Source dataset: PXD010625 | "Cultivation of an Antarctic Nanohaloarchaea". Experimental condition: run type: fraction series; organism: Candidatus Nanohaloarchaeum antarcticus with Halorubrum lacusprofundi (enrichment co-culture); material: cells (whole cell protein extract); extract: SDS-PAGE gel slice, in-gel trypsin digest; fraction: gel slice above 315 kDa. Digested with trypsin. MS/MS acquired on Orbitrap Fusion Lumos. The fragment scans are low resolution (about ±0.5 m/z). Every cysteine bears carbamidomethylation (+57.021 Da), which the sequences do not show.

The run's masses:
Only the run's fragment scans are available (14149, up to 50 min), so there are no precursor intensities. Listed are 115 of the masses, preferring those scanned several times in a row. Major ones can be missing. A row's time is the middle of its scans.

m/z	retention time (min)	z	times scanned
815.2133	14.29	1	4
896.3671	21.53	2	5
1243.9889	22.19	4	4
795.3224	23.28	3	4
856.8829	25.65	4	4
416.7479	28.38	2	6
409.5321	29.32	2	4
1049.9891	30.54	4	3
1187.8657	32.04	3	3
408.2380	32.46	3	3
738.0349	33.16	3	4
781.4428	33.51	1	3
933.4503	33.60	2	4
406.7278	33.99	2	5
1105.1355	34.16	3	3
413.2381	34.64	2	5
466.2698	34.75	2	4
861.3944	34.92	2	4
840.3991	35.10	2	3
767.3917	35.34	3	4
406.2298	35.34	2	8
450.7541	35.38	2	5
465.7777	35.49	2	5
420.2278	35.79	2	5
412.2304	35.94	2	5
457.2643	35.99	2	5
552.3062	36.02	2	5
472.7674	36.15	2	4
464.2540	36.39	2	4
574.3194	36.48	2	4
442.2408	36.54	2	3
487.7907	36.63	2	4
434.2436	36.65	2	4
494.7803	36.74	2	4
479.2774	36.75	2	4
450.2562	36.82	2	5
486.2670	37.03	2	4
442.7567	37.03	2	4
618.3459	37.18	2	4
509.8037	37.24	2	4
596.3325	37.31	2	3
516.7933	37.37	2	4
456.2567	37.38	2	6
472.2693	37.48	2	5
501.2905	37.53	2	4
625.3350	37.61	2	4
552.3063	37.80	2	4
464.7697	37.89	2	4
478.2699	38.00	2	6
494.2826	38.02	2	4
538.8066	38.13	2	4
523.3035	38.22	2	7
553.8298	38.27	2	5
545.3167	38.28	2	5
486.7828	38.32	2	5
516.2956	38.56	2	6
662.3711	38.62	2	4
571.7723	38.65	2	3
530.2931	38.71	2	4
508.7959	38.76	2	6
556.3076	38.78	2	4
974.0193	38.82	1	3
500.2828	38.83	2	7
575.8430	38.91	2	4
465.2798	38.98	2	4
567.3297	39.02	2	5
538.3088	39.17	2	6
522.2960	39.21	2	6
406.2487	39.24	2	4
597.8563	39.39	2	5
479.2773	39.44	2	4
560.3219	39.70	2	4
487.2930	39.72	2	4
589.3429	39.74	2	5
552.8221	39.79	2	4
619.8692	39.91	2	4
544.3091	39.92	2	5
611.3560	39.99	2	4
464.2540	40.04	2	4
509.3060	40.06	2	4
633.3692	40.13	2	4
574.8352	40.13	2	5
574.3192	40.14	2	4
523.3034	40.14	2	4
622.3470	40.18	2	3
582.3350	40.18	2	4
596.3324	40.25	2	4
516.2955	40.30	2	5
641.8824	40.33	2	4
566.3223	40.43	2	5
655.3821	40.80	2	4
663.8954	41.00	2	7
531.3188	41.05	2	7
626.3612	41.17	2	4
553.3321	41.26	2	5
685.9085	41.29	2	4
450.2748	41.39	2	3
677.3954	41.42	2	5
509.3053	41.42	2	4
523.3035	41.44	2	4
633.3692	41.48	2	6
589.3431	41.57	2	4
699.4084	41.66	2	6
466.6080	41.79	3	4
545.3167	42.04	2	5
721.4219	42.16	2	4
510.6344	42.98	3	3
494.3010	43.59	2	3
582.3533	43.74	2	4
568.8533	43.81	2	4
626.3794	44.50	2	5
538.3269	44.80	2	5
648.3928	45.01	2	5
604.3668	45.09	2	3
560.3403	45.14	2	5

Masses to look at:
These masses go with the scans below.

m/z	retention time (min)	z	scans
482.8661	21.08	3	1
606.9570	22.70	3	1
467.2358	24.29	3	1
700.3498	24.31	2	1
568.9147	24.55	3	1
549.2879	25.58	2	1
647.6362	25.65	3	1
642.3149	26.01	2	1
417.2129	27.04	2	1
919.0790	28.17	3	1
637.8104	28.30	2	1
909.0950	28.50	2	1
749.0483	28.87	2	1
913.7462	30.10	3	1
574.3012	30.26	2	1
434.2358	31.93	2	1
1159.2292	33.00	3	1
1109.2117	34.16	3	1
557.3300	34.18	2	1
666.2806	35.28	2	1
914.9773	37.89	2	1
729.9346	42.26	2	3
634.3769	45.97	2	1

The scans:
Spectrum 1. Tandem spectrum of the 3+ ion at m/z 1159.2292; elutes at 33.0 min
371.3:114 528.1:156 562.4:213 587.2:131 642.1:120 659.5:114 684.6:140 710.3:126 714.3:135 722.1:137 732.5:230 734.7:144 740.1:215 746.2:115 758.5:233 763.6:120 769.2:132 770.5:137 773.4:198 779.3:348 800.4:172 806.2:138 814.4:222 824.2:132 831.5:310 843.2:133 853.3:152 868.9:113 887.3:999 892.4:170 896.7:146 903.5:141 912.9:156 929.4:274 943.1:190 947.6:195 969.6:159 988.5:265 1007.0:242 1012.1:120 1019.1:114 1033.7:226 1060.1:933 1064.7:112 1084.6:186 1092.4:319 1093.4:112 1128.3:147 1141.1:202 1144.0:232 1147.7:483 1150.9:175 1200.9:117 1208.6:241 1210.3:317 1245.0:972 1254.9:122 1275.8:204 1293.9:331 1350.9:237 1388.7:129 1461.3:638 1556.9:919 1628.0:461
Possible peptides: {"ALQNQGYNVAMTGDGVNDAPALKNSDVGIAMGQR": "99%"}
Peak annotations: 562.4 y5+, 732.5 y7+, 831.5 y8+, 1033.7 y10+, 1147.7 y11+, 1275.8 y12+, 1388.7 y13+, 1556.9 y15+, 779.3 y15++, 1628.0 y16+, 1064.7 y21++, 710.3 y21+++, 1144.0 y23++, 1245.0 y25++, 1293.9 y26++, 1461.3 y29++, 988.5 b9+, 758.5 b7-NH3+, 814.4 y8-NH3+ or y16++

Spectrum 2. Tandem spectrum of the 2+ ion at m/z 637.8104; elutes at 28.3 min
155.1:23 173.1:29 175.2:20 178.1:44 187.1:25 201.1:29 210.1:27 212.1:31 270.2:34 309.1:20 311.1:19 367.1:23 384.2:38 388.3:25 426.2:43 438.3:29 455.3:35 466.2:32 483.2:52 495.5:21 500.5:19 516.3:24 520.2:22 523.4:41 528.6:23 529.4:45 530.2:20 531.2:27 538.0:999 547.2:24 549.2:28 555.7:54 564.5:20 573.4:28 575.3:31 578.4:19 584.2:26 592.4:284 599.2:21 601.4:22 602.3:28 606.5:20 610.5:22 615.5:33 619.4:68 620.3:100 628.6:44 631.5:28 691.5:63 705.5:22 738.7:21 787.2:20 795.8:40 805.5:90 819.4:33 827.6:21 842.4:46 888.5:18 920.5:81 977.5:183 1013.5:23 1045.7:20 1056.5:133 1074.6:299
Possible peptides: {"AEPGDNVGFNVR": "99%"}
Peak annotations: 175.2 y1+, 388.3 y3+, 592.4 y5+, 691.5 y6+, 805.5 y7+, 920.5 y8+, 977.5 y9+, 1074.6 y10+, 538.0 y10++, 602.3 y11++, 201.1 b2+, 584.2 b6+, 575.3 y5-NH3+, 1056.5 y10-H2O+, 173.1 a2+, 270.2 a3+

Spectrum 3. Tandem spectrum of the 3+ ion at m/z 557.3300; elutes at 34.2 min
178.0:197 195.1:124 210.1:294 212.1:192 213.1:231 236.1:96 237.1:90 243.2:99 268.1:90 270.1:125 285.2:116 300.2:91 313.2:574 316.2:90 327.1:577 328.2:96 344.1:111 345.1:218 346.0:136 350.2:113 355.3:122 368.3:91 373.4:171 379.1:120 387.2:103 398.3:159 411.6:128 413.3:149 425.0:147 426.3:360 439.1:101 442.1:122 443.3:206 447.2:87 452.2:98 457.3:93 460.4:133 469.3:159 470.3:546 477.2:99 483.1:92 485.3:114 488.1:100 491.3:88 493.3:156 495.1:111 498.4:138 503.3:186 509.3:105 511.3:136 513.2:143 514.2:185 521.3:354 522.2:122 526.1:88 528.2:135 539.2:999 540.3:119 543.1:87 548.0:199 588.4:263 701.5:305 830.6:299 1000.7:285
Possible peptides: no confident match

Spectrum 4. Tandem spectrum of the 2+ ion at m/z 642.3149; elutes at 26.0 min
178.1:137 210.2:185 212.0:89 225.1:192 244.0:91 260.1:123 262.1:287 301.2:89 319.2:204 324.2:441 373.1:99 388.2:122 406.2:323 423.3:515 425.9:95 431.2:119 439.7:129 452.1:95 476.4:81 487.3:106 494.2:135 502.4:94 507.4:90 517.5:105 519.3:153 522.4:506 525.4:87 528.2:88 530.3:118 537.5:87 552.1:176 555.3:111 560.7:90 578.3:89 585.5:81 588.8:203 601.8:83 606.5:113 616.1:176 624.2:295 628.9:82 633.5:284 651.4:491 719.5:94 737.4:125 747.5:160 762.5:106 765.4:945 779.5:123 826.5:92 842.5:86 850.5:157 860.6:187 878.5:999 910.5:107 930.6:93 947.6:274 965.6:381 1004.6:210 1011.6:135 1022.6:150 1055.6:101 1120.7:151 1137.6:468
Possible peptides: {"SHVVVENLSGDQ": "99%"}
Peak annotations: 262.1 y2+, 319.2 y3+, 406.2 y4+, 519.3 y5+, 762.5 y7+, 225.1 b2+, 324.2 b3+, 423.3 b4+, 522.4 b5+, 651.4 b6+, 765.4 b7+, 878.5 b8+, 965.6 b9+, 1022.6 b10+, 1137.6 b11+, 301.2 y3-H2O+, 388.2 y4-H2O+, 747.5 b7-H2O+, 860.6 b8-H2O+, 947.6 b9-H2O+, 1004.6 b10-H2O+, 1120.7 b11-NH3+, 737.4 a7+, 850.5 a8+, 633.5 precursor-H2O++

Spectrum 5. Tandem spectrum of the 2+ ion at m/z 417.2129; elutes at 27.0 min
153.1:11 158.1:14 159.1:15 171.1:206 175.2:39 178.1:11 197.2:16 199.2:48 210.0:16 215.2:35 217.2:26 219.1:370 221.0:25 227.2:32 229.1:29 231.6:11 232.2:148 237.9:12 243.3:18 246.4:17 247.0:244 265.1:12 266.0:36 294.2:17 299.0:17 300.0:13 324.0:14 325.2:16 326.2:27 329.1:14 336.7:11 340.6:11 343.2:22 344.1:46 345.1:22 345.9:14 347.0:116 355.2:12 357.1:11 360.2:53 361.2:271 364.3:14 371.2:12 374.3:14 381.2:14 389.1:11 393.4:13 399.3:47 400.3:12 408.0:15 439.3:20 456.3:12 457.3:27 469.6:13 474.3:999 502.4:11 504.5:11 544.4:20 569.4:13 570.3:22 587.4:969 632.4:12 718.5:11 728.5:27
Possible peptides: {"DMIIEGR": "99%"}
Peak annotations: 175.2 y1+, 232.2 y2+, 361.2 y3+, 474.3 y4+, 587.4 y5+, 247.0 b2+, 360.2 b3+, 215.2 y2-NH3+, 344.1 y3-NH3+, 457.3 y4-NH3+, 570.3 y5-NH3+, 229.1 b2-H2O+, 219.1 a2+

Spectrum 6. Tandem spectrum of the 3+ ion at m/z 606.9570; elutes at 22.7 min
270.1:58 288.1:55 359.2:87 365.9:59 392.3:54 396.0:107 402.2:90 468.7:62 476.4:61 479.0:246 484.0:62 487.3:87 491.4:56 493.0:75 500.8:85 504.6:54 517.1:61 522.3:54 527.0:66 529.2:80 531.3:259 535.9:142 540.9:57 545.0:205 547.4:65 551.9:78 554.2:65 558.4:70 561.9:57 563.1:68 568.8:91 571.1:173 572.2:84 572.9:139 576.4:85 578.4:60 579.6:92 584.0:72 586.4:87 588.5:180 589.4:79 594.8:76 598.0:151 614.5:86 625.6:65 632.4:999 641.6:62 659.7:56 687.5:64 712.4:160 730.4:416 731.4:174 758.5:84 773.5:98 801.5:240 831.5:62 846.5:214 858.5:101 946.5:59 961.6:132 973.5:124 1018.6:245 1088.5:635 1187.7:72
Possible peptides: {"AATRGDGTAGDDVTEQVR": "99%"}
Peak annotations: 402.2 y3+, 531.3 y4+, 632.4 y5+, 731.4 y6+, 846.5 y7+, 961.6 y8+, 1018.6 y9+, 730.4 b8+, 801.5 b9+, 858.5 b10+, 973.5 b11+, 487.3 b11++, 1088.5 b12+, 545.0 b12++, 1187.7 b13+, 773.5 b16++, 500.8 y9-H2O++, 712.4 b8-H2O+, 392.3 b9-H2O++, 535.9 b12-H2O++

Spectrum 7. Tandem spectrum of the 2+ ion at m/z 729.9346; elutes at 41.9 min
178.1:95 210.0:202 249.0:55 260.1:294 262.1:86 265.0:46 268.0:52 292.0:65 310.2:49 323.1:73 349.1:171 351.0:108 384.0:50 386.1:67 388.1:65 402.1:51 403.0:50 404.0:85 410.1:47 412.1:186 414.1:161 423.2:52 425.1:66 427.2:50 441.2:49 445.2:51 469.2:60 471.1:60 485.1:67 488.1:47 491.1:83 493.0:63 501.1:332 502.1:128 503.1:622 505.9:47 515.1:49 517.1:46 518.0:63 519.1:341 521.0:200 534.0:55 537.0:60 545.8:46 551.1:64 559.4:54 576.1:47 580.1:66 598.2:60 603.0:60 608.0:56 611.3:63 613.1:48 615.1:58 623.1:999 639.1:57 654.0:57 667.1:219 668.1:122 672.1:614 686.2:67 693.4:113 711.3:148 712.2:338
Possible peptides: no confident match

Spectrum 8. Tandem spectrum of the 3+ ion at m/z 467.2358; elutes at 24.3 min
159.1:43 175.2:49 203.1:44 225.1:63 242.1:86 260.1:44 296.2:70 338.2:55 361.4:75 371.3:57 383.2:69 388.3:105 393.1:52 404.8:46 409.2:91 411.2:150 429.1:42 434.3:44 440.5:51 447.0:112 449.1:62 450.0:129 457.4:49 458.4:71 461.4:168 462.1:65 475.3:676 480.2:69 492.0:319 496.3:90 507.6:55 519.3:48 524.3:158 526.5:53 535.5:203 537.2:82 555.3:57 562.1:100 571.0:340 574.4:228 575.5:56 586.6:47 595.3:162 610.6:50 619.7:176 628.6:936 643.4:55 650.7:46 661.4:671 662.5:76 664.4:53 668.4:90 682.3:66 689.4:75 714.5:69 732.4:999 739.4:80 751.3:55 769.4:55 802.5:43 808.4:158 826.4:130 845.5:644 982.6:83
Possible peptides: {"GSDASHLASVSNVR": "99%"}
Peak annotations: 175.2 y1+, 388.3 y3+, 475.3 y4+, 574.4 y5+, 661.4 y6+, 732.4 y7+, 845.5 y8+, 982.6 y9+, 492.0 y9++, 535.5 y10++, 571.0 y11++, 628.6 y12++, 260.1 b3+, 668.4 b7+, 739.4 b8+, 826.4 b9+, 371.3 y3-NH3+, 457.4 y4-H2O+, 643.4 y6-H2O+, 714.5 y7-H2O+, 562.1 y11-H2O++, 242.1 b3-H2O+, 537.2 b6-H2O+, 808.4 b9-H2O+, 461.4 precursor-H2O+++, 575.5 y5+ iso1, 662.5 y6+ iso1

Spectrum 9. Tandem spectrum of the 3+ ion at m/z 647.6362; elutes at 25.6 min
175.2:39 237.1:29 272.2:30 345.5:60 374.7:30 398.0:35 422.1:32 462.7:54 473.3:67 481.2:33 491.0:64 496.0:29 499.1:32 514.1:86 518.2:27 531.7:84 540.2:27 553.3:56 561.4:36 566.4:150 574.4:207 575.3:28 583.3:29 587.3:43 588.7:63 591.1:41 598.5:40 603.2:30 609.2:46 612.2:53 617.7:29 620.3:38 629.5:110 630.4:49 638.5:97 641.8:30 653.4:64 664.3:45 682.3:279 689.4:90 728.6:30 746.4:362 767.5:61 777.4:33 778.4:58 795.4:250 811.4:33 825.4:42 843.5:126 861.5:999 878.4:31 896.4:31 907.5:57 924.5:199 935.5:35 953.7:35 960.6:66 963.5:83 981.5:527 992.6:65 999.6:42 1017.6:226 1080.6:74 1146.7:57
Possible peptides: {"VHNTDDLEGVDGDTQAVR": "99%"}
Peak annotations: 175.2 y1+, 473.3 y4+, 574.4 y5+, 689.4 y6+, 746.4 y7+, 861.5 y8+, 960.6 y9+, 1017.6 y10+, 1146.7 y11+, 237.1 b2+, 682.3 b6+, 795.4 b7+, 924.5 b8+, 981.5 b9+, 1080.6 b10+, 843.5 y8-H2O+, 999.6 y10-H2O+, 664.3 b6-H2O+, 777.4 b7-H2O+, 778.4 b7-NH3+, 907.5 b8-NH3+, 963.5 b9-H2O+, 531.7 b10-H2O++, 896.4 a8+, 575.3 y5+ iso1

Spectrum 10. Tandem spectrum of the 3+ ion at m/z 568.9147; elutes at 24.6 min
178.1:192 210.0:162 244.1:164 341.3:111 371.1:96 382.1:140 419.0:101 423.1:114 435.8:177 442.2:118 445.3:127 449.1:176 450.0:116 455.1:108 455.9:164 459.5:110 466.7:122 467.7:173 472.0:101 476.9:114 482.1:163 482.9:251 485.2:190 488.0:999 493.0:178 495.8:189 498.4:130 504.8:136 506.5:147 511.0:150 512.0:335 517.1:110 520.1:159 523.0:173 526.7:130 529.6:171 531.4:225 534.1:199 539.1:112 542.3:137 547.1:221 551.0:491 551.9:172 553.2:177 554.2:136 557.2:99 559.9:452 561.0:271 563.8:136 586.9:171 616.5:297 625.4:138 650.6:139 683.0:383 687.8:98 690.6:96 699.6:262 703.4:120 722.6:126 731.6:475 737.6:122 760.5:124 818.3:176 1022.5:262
Possible peptides: {"AGDPDQVGM[+15.9949]DHDIYR": "98%"}
Peak annotations: 703.4 y5+, 818.3 y6+, 1022.5 y8+, 512.0 y8++, 625.4 y10++, 731.6 y12++, 488.0 y12+++, 244.1 b3+, 683.0 y11++ or b7+

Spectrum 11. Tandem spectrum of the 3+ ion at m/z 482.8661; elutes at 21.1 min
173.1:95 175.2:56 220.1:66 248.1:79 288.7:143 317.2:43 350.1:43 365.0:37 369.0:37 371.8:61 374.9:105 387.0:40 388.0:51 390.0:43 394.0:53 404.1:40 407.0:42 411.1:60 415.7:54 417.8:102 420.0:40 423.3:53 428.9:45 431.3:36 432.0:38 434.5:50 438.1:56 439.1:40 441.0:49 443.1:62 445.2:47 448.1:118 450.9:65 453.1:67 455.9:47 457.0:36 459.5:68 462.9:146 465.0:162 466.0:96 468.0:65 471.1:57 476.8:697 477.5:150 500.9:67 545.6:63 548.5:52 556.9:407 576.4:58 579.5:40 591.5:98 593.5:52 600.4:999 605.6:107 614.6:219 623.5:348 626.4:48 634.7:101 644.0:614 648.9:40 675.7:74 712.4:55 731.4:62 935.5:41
Possible peptides: {"CSSCGFGDSASRR": "99%"}
Peak annotations: 175.2 y1+, 576.4 y5+, 288.7 y5++, 374.9 y7++, 448.1 y8++, 476.8 y9++, 556.9 y10++, 600.4 y11++, 644.0 y12++, 248.1 b2+, 591.5 y11-H2O++, 634.7 y12-H2O++, 220.1 a2+

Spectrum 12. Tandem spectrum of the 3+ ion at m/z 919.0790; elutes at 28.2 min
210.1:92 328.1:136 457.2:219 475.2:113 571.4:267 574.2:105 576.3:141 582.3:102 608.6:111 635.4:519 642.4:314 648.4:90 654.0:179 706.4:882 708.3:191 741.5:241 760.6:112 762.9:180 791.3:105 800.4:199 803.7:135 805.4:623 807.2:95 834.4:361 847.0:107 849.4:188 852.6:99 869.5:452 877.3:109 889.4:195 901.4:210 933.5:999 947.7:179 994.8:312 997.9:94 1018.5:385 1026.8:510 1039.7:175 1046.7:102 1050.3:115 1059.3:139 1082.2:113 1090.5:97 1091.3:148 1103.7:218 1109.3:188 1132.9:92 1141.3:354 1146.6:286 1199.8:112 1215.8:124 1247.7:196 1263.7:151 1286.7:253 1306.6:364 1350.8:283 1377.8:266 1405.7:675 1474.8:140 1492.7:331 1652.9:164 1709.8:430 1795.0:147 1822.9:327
Possible peptides: {"[+42.0106]-SESETQGTRQCVSCGIQVAGM[+15.9949]NAAR": "99%"}
Peak annotations: 635.4 y6+, 706.4 y7+, 805.4 y8+, 933.5 y9+, 1046.7 y10+, 1103.7 y11+, 1263.7 y12+, 1350.8 y13+, 869.5 y16++, 947.7 y17++, 997.9 y18++, 1026.8 y19++, 1090.5 y20++, 1141.3 y21++, 475.2 b4+, 576.3 b5+, 1018.5 b9+, 1146.6 b10+, 574.2 b10++, 1306.6 b11+, 654.0 b11++, 1405.7 b12+, 1492.7 b13+, 1709.8 b15+, 1822.9 b16+, 328.1 b3-H2O+, 457.2 b4-H2O+, 834.4 a8+

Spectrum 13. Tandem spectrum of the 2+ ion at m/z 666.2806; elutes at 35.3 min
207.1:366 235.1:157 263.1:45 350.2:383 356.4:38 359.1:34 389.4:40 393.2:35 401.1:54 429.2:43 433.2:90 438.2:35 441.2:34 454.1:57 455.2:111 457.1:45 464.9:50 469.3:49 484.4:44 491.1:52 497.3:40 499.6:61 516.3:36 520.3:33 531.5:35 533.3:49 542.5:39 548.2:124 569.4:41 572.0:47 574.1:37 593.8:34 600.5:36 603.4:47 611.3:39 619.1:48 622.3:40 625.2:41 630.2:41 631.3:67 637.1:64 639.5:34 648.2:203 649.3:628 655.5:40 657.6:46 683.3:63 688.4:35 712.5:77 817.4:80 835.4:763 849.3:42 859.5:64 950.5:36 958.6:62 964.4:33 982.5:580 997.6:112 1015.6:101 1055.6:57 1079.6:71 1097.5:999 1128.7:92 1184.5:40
Possible peptides: {"SFDFWTDREE": "99%"}
Peak annotations: 433.2 y3+, 548.2 y4+, 649.3 y5+, 835.4 y6+, 982.5 y7+, 1097.5 y8+, 235.1 b2+, 350.2 b3+, 497.3 b4+, 683.3 b5+, 1055.6 b8+, 1184.5 b9+, 631.3 y5-H2O+, 817.4 y6-H2O+, 964.4 y7-H2O+, 1079.6 y8-H2O+, 207.1 a2+, 469.3 a4+

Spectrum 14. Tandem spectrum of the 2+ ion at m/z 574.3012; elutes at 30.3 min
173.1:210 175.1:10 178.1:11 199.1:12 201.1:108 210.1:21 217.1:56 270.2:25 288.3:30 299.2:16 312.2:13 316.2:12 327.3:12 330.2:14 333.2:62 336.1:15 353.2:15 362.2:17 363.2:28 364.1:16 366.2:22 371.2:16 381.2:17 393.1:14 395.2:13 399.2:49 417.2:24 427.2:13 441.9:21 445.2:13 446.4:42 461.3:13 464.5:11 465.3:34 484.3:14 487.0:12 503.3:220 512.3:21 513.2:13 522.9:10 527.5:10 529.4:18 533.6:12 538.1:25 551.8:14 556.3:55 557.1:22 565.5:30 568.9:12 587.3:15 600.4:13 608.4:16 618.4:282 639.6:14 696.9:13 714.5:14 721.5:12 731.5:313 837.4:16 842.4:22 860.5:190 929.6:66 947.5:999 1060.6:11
Possible peptides: {"SLSELDGIGTR": "99%"}
Peak annotations: 333.2 y3+, 446.4 y4+, 503.3 y5+, 618.4 y6+, 731.5 y7+, 366.2 y7++, 860.5 y8+, 947.5 y9+, 201.1 b2+, 288.3 b3+, 417.2 b4+, 842.4 y8-H2O+, 929.6 y9-H2O+, 465.3 y9-H2O++, 270.2 b3-H2O+, 399.2 b4-H2O+, 512.3 b5-H2O+, 173.1 a2+, 565.5 precursor-H2O++

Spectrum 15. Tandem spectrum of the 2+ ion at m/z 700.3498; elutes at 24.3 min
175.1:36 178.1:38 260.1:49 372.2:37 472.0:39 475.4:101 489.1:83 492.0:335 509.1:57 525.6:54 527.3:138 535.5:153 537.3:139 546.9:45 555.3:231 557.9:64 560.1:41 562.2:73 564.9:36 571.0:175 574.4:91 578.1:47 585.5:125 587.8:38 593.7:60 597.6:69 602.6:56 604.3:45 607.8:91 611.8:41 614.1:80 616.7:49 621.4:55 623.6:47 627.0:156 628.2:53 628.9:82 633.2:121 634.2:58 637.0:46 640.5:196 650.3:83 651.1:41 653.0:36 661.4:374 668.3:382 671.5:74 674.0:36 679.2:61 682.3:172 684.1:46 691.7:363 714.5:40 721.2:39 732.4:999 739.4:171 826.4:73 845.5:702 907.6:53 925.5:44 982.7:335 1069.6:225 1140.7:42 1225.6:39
Same neutral mass as scan 8, in a different charge state and at about the same time. The peaks in common include scan 8's y5+, y6+, y7+, y8+, y9+, y9++, y10++ and y11++.
Possible peptides: {"GSDASHLASVSNVR": "99%"}
Peak annotations: 175.1 y1+, 475.4 y4+, 574.4 y5+, 661.4 y6+, 732.4 y7+, 845.5 y8+, 982.7 y9+, 492.0 y9++, 1069.6 y10+, 535.5 y10++, 1140.7 y11+, 571.0 y11++, 260.1 b3+, 555.3 b6+, 668.3 b7+, 739.4 b8+, 826.4 b9+, 925.5 b10+, 1225.6 b13+, 714.5 y7-H2O+, 537.3 b6-H2O+, 650.3 b7-H2O+, 907.6 b10-H2O+, 527.3 a6+, 691.7 precursor-H2O++, 651.1 b7-H2O+ iso1

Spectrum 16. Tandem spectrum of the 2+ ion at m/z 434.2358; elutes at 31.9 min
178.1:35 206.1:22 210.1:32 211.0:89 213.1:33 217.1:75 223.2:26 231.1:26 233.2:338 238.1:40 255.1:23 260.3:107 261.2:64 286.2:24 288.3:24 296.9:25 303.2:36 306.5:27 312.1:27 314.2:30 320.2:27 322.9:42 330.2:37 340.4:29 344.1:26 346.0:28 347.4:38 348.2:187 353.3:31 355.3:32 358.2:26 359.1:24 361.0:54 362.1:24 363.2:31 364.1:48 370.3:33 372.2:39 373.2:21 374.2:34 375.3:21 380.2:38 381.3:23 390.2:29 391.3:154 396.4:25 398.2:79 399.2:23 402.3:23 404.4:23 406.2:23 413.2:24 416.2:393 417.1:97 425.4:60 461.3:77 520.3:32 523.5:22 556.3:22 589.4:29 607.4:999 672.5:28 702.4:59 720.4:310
Possible peptides: {"FLSEMLK": "80%"}
Peak annotations: 260.3 y2+, 391.3 y3+, 520.3 y4+, 607.4 y5+, 720.4 y6+, 348.2 b3+, 374.2 y3-NH3+, 702.4 y6-H2O+, 330.2 b3-H2O+, 233.2 a2+

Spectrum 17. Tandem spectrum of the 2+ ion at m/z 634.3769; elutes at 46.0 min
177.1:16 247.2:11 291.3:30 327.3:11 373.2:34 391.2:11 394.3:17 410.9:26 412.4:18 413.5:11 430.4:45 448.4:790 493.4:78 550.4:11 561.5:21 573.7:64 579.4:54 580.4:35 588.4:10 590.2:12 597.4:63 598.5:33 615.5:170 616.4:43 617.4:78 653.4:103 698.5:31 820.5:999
Possible peptides: unknown

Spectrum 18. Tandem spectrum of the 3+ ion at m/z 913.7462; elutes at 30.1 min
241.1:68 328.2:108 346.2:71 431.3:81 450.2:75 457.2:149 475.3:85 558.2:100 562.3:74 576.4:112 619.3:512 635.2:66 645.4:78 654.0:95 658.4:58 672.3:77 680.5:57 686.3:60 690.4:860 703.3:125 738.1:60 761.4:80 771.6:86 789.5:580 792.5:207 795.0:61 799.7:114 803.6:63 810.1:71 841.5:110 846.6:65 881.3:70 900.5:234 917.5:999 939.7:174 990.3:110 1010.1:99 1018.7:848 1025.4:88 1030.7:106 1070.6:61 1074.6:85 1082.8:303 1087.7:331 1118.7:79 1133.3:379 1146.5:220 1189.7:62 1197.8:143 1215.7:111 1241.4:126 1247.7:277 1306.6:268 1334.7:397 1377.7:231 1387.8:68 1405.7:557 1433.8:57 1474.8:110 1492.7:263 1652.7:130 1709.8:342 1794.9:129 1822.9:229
Against scan 12, the neutral mass is about 16.00 Da lighter. Shared peaks include scan 12's b5+, b10+, b11+, b11++, b12+, b13+, b15+ and b16+. Shifted by that mass: scan 12's y6+ to 619.3, y7+ to 690.4, y8+ to 789.5, y9+ to 917.5, y10+ to 1030.7.
Possible peptides: {"[+42.0106]-SESETQGTRQCVSCGIQVAGMNAAR": "99%"}
Peak annotations: 431.3 y4+, 562.3 y5+, 619.3 y6+, 690.4 y7+, 789.5 y8+, 917.5 y9+, 1030.7 y10+, 1087.7 y11+, 1247.7 y12+, 1334.7 y13+, 1433.8 y14+, 939.7 y17++, 990.3 y18++, 1018.7 y19++, 1082.8 y20++, 1133.3 y21++, 1197.8 y22++, 1241.4 y23++, 346.2 b3+, 475.3 b4+, 576.4 b5+, 761.4 b7+, 1146.5 b10+, 1306.6 b11+, 654.0 b11++, 1405.7 b12+, 703.3 b12++, 1492.7 b13+, 1652.7 b14+, 1709.8 b15+, 1822.9 b16+, 1025.4 b18++, 672.3 y7-H2O+, 900.5 y9-NH3+, 1070.6 y11-NH3+, 241.1 b2-H2O+, 328.2 b3-H2O+, 457.2 b4-H2O+, 558.2 b5-H2O+, 686.3 b6-H2O+, 1387.8 b12-H2O+, 1474.8 b13-H2O+, 738.1 b13-H2O++, 846.6 b15-H2O++, 1118.7 a10+

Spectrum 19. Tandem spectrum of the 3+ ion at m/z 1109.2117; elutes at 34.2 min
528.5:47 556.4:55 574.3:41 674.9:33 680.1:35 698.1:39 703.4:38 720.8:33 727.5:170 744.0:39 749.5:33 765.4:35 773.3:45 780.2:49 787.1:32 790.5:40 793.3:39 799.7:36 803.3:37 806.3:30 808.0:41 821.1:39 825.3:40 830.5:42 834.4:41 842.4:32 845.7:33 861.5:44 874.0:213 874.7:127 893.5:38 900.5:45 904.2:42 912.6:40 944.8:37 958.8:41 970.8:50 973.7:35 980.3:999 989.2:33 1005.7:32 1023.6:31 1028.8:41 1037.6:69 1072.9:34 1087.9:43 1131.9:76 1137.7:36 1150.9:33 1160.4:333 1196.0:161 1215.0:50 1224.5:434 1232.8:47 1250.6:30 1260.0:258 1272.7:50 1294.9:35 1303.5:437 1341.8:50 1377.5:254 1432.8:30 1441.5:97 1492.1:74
Possible peptides: {"LTETEFSAGAGSTDPDSTTVGFVGGVDSPVIRR": "99%"}
Peak annotations: 727.5 y6+, 842.4 y7+, 830.5 y16++, 874.0 y17++, 980.3 y19++, 1160.4 y23++, 1196.0 y24++, 1224.5 y25++, 1260.0 y26++, 1303.5 y27++, 1441.5 y29++, 574.3 b5+, 703.4 b6-H2O+

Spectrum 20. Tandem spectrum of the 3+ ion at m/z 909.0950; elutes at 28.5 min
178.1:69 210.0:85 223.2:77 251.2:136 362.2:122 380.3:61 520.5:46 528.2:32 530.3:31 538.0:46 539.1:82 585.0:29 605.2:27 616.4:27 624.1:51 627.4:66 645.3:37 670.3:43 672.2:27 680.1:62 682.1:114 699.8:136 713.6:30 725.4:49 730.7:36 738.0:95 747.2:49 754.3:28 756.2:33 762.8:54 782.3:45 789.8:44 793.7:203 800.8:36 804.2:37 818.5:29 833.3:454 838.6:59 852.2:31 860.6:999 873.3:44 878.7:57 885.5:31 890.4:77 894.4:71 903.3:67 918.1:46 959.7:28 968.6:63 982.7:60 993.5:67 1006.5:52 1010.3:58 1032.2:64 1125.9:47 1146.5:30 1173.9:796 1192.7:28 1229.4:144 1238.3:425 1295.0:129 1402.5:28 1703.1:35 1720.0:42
Possible peptides: {"HLEPGEVEDPESTITGNPAEYRER": "90%"}
Peak annotations: 1192.7 y10+, 1720.0 y15+, 860.6 y15++, 918.1 y16++, 982.7 y17++, 1032.2 y18++, 1173.9 y21++, 1238.3 y22++, 1295.0 y23++, 251.2 b2+, 380.3 b3+, 1006.5 b9+, 362.2 b3-H2O+, 645.3 b6-H2O+, 894.4 b17-H2O++, 223.2 a2+, 1229.4 y22-H2O++ or y22-NH3++

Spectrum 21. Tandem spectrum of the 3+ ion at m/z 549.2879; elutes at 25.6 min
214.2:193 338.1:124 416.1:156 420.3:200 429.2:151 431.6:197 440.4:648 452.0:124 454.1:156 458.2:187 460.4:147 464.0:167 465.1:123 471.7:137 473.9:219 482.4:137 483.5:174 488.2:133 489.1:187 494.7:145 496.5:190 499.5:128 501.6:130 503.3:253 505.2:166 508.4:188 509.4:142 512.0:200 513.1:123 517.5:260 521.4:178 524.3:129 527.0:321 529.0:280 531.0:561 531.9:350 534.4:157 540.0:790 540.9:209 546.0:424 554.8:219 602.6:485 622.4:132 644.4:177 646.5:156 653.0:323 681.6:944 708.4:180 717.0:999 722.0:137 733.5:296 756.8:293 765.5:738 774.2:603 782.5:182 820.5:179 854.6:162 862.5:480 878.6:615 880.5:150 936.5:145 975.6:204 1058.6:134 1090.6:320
Possible peptides: {"VNAGTLDIESSQKGAR": "99%"}
Peak annotations: 646.5 y6+, 733.5 y7+, 862.5 y8+, 975.6 y9+, 488.2 y9++, 1090.6 y10+, 546.0 y10++, 602.6 y11++, 653.0 y12++, 681.6 y13++, 717.0 y14++, 774.2 y15++, 214.2 b2+

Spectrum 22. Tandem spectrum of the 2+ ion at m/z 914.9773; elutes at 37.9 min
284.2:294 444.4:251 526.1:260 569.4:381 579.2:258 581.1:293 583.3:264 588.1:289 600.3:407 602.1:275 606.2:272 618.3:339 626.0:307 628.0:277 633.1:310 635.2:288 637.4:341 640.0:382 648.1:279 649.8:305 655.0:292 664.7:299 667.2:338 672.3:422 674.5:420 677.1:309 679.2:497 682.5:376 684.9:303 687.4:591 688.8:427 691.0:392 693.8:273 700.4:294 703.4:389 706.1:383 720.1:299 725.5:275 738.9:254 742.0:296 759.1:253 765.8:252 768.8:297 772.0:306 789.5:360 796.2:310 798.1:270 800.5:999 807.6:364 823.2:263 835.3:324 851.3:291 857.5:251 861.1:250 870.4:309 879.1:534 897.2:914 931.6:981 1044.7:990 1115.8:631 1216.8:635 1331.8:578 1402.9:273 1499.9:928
Possible peptides: {"ESLPADTALMLSGVATPR": "99%"}
Peak annotations: 444.4 y4+, 600.3 y6+, 687.4 y7+, 800.5 y8+, 931.6 y9+, 1044.7 y10+, 1115.8 y11+, 1216.8 y12+, 1331.8 y13+, 1402.9 y14+, 1499.9 y15+, 583.3 y6-NH3+, 798.1 y16-H2O++

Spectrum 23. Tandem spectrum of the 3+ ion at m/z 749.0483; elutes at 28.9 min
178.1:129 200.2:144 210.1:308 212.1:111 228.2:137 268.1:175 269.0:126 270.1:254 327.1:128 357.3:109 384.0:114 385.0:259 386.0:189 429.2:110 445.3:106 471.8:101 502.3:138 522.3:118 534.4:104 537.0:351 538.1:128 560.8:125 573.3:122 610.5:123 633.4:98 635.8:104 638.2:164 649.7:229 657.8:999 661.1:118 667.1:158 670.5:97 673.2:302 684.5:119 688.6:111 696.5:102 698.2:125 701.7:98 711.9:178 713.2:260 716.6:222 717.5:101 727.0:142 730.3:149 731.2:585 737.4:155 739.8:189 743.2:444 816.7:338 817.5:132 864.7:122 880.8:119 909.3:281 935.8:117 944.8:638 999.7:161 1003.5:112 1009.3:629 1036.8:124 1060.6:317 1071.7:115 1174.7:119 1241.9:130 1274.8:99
Possible peptides: {"NLEAGKEVETLGWEDKQAAR as its M+1 isotope": "99%"}
Peak annotations: 445.3 y4+, 573.3 y5+, 688.6 y6+, 1003.5 y8+, 1060.6 y9+, 1274.8 y11+, 638.2 y11++, 816.7 y14++, 880.8 y15++, 909.3 y16++, 944.8 y17++, 1009.3 y18++, 673.2 y18+++, 228.2 b2+, 357.3 b3+, 1071.7 b10+, 210.1 b2-H2O+, 200.2 a2+

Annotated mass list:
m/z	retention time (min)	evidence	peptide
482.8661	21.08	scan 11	CSSCGFGDSASRR
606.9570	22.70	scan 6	AATRGDGTAGDDVTEQVR
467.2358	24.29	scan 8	GSDASHLASVSNVR
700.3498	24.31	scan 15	GSDASHLASVSNVR
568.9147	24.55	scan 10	AGDPDQVGM[+15.9949]DHDIYR
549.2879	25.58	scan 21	VNAGTLDIESSQKGAR
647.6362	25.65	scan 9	VHNTDDLEGVDGDTQAVR
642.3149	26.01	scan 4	SHVVVENLSGDQ
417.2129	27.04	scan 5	DMIIEGR
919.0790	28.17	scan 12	[+42.0106]-SESETQGTRQCVSCGIQVAGM[+15.9949]NAAR
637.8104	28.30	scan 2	AEPGDNVGFNVR
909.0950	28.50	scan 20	HLEPGEVEDPESTITGNPAEYRER
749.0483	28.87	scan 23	NLEAGKEVETLGWEDKQAAR as its M+1 isotope
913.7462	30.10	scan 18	[+42.0106]-SESETQGTRQCVSCGIQVAGMNAAR
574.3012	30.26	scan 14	SLSELDGIGTR
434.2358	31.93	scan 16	FLSEMLK (uncertain)
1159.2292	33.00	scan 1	ALQNQGYNVAMTGDGVNDAPALKNSDVGIAMGQR
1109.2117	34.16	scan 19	LTETEFSAGAGSTDPDSTTVGFVGGVDSPVIRR
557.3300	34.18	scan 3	not assigned
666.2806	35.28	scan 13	SFDFWTDREE
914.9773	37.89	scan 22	ESLPADTALMLSGVATPR
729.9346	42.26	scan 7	probably a PEG-type polymer or detergent, one of a series with steps of C2H4O
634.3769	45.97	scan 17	not assigned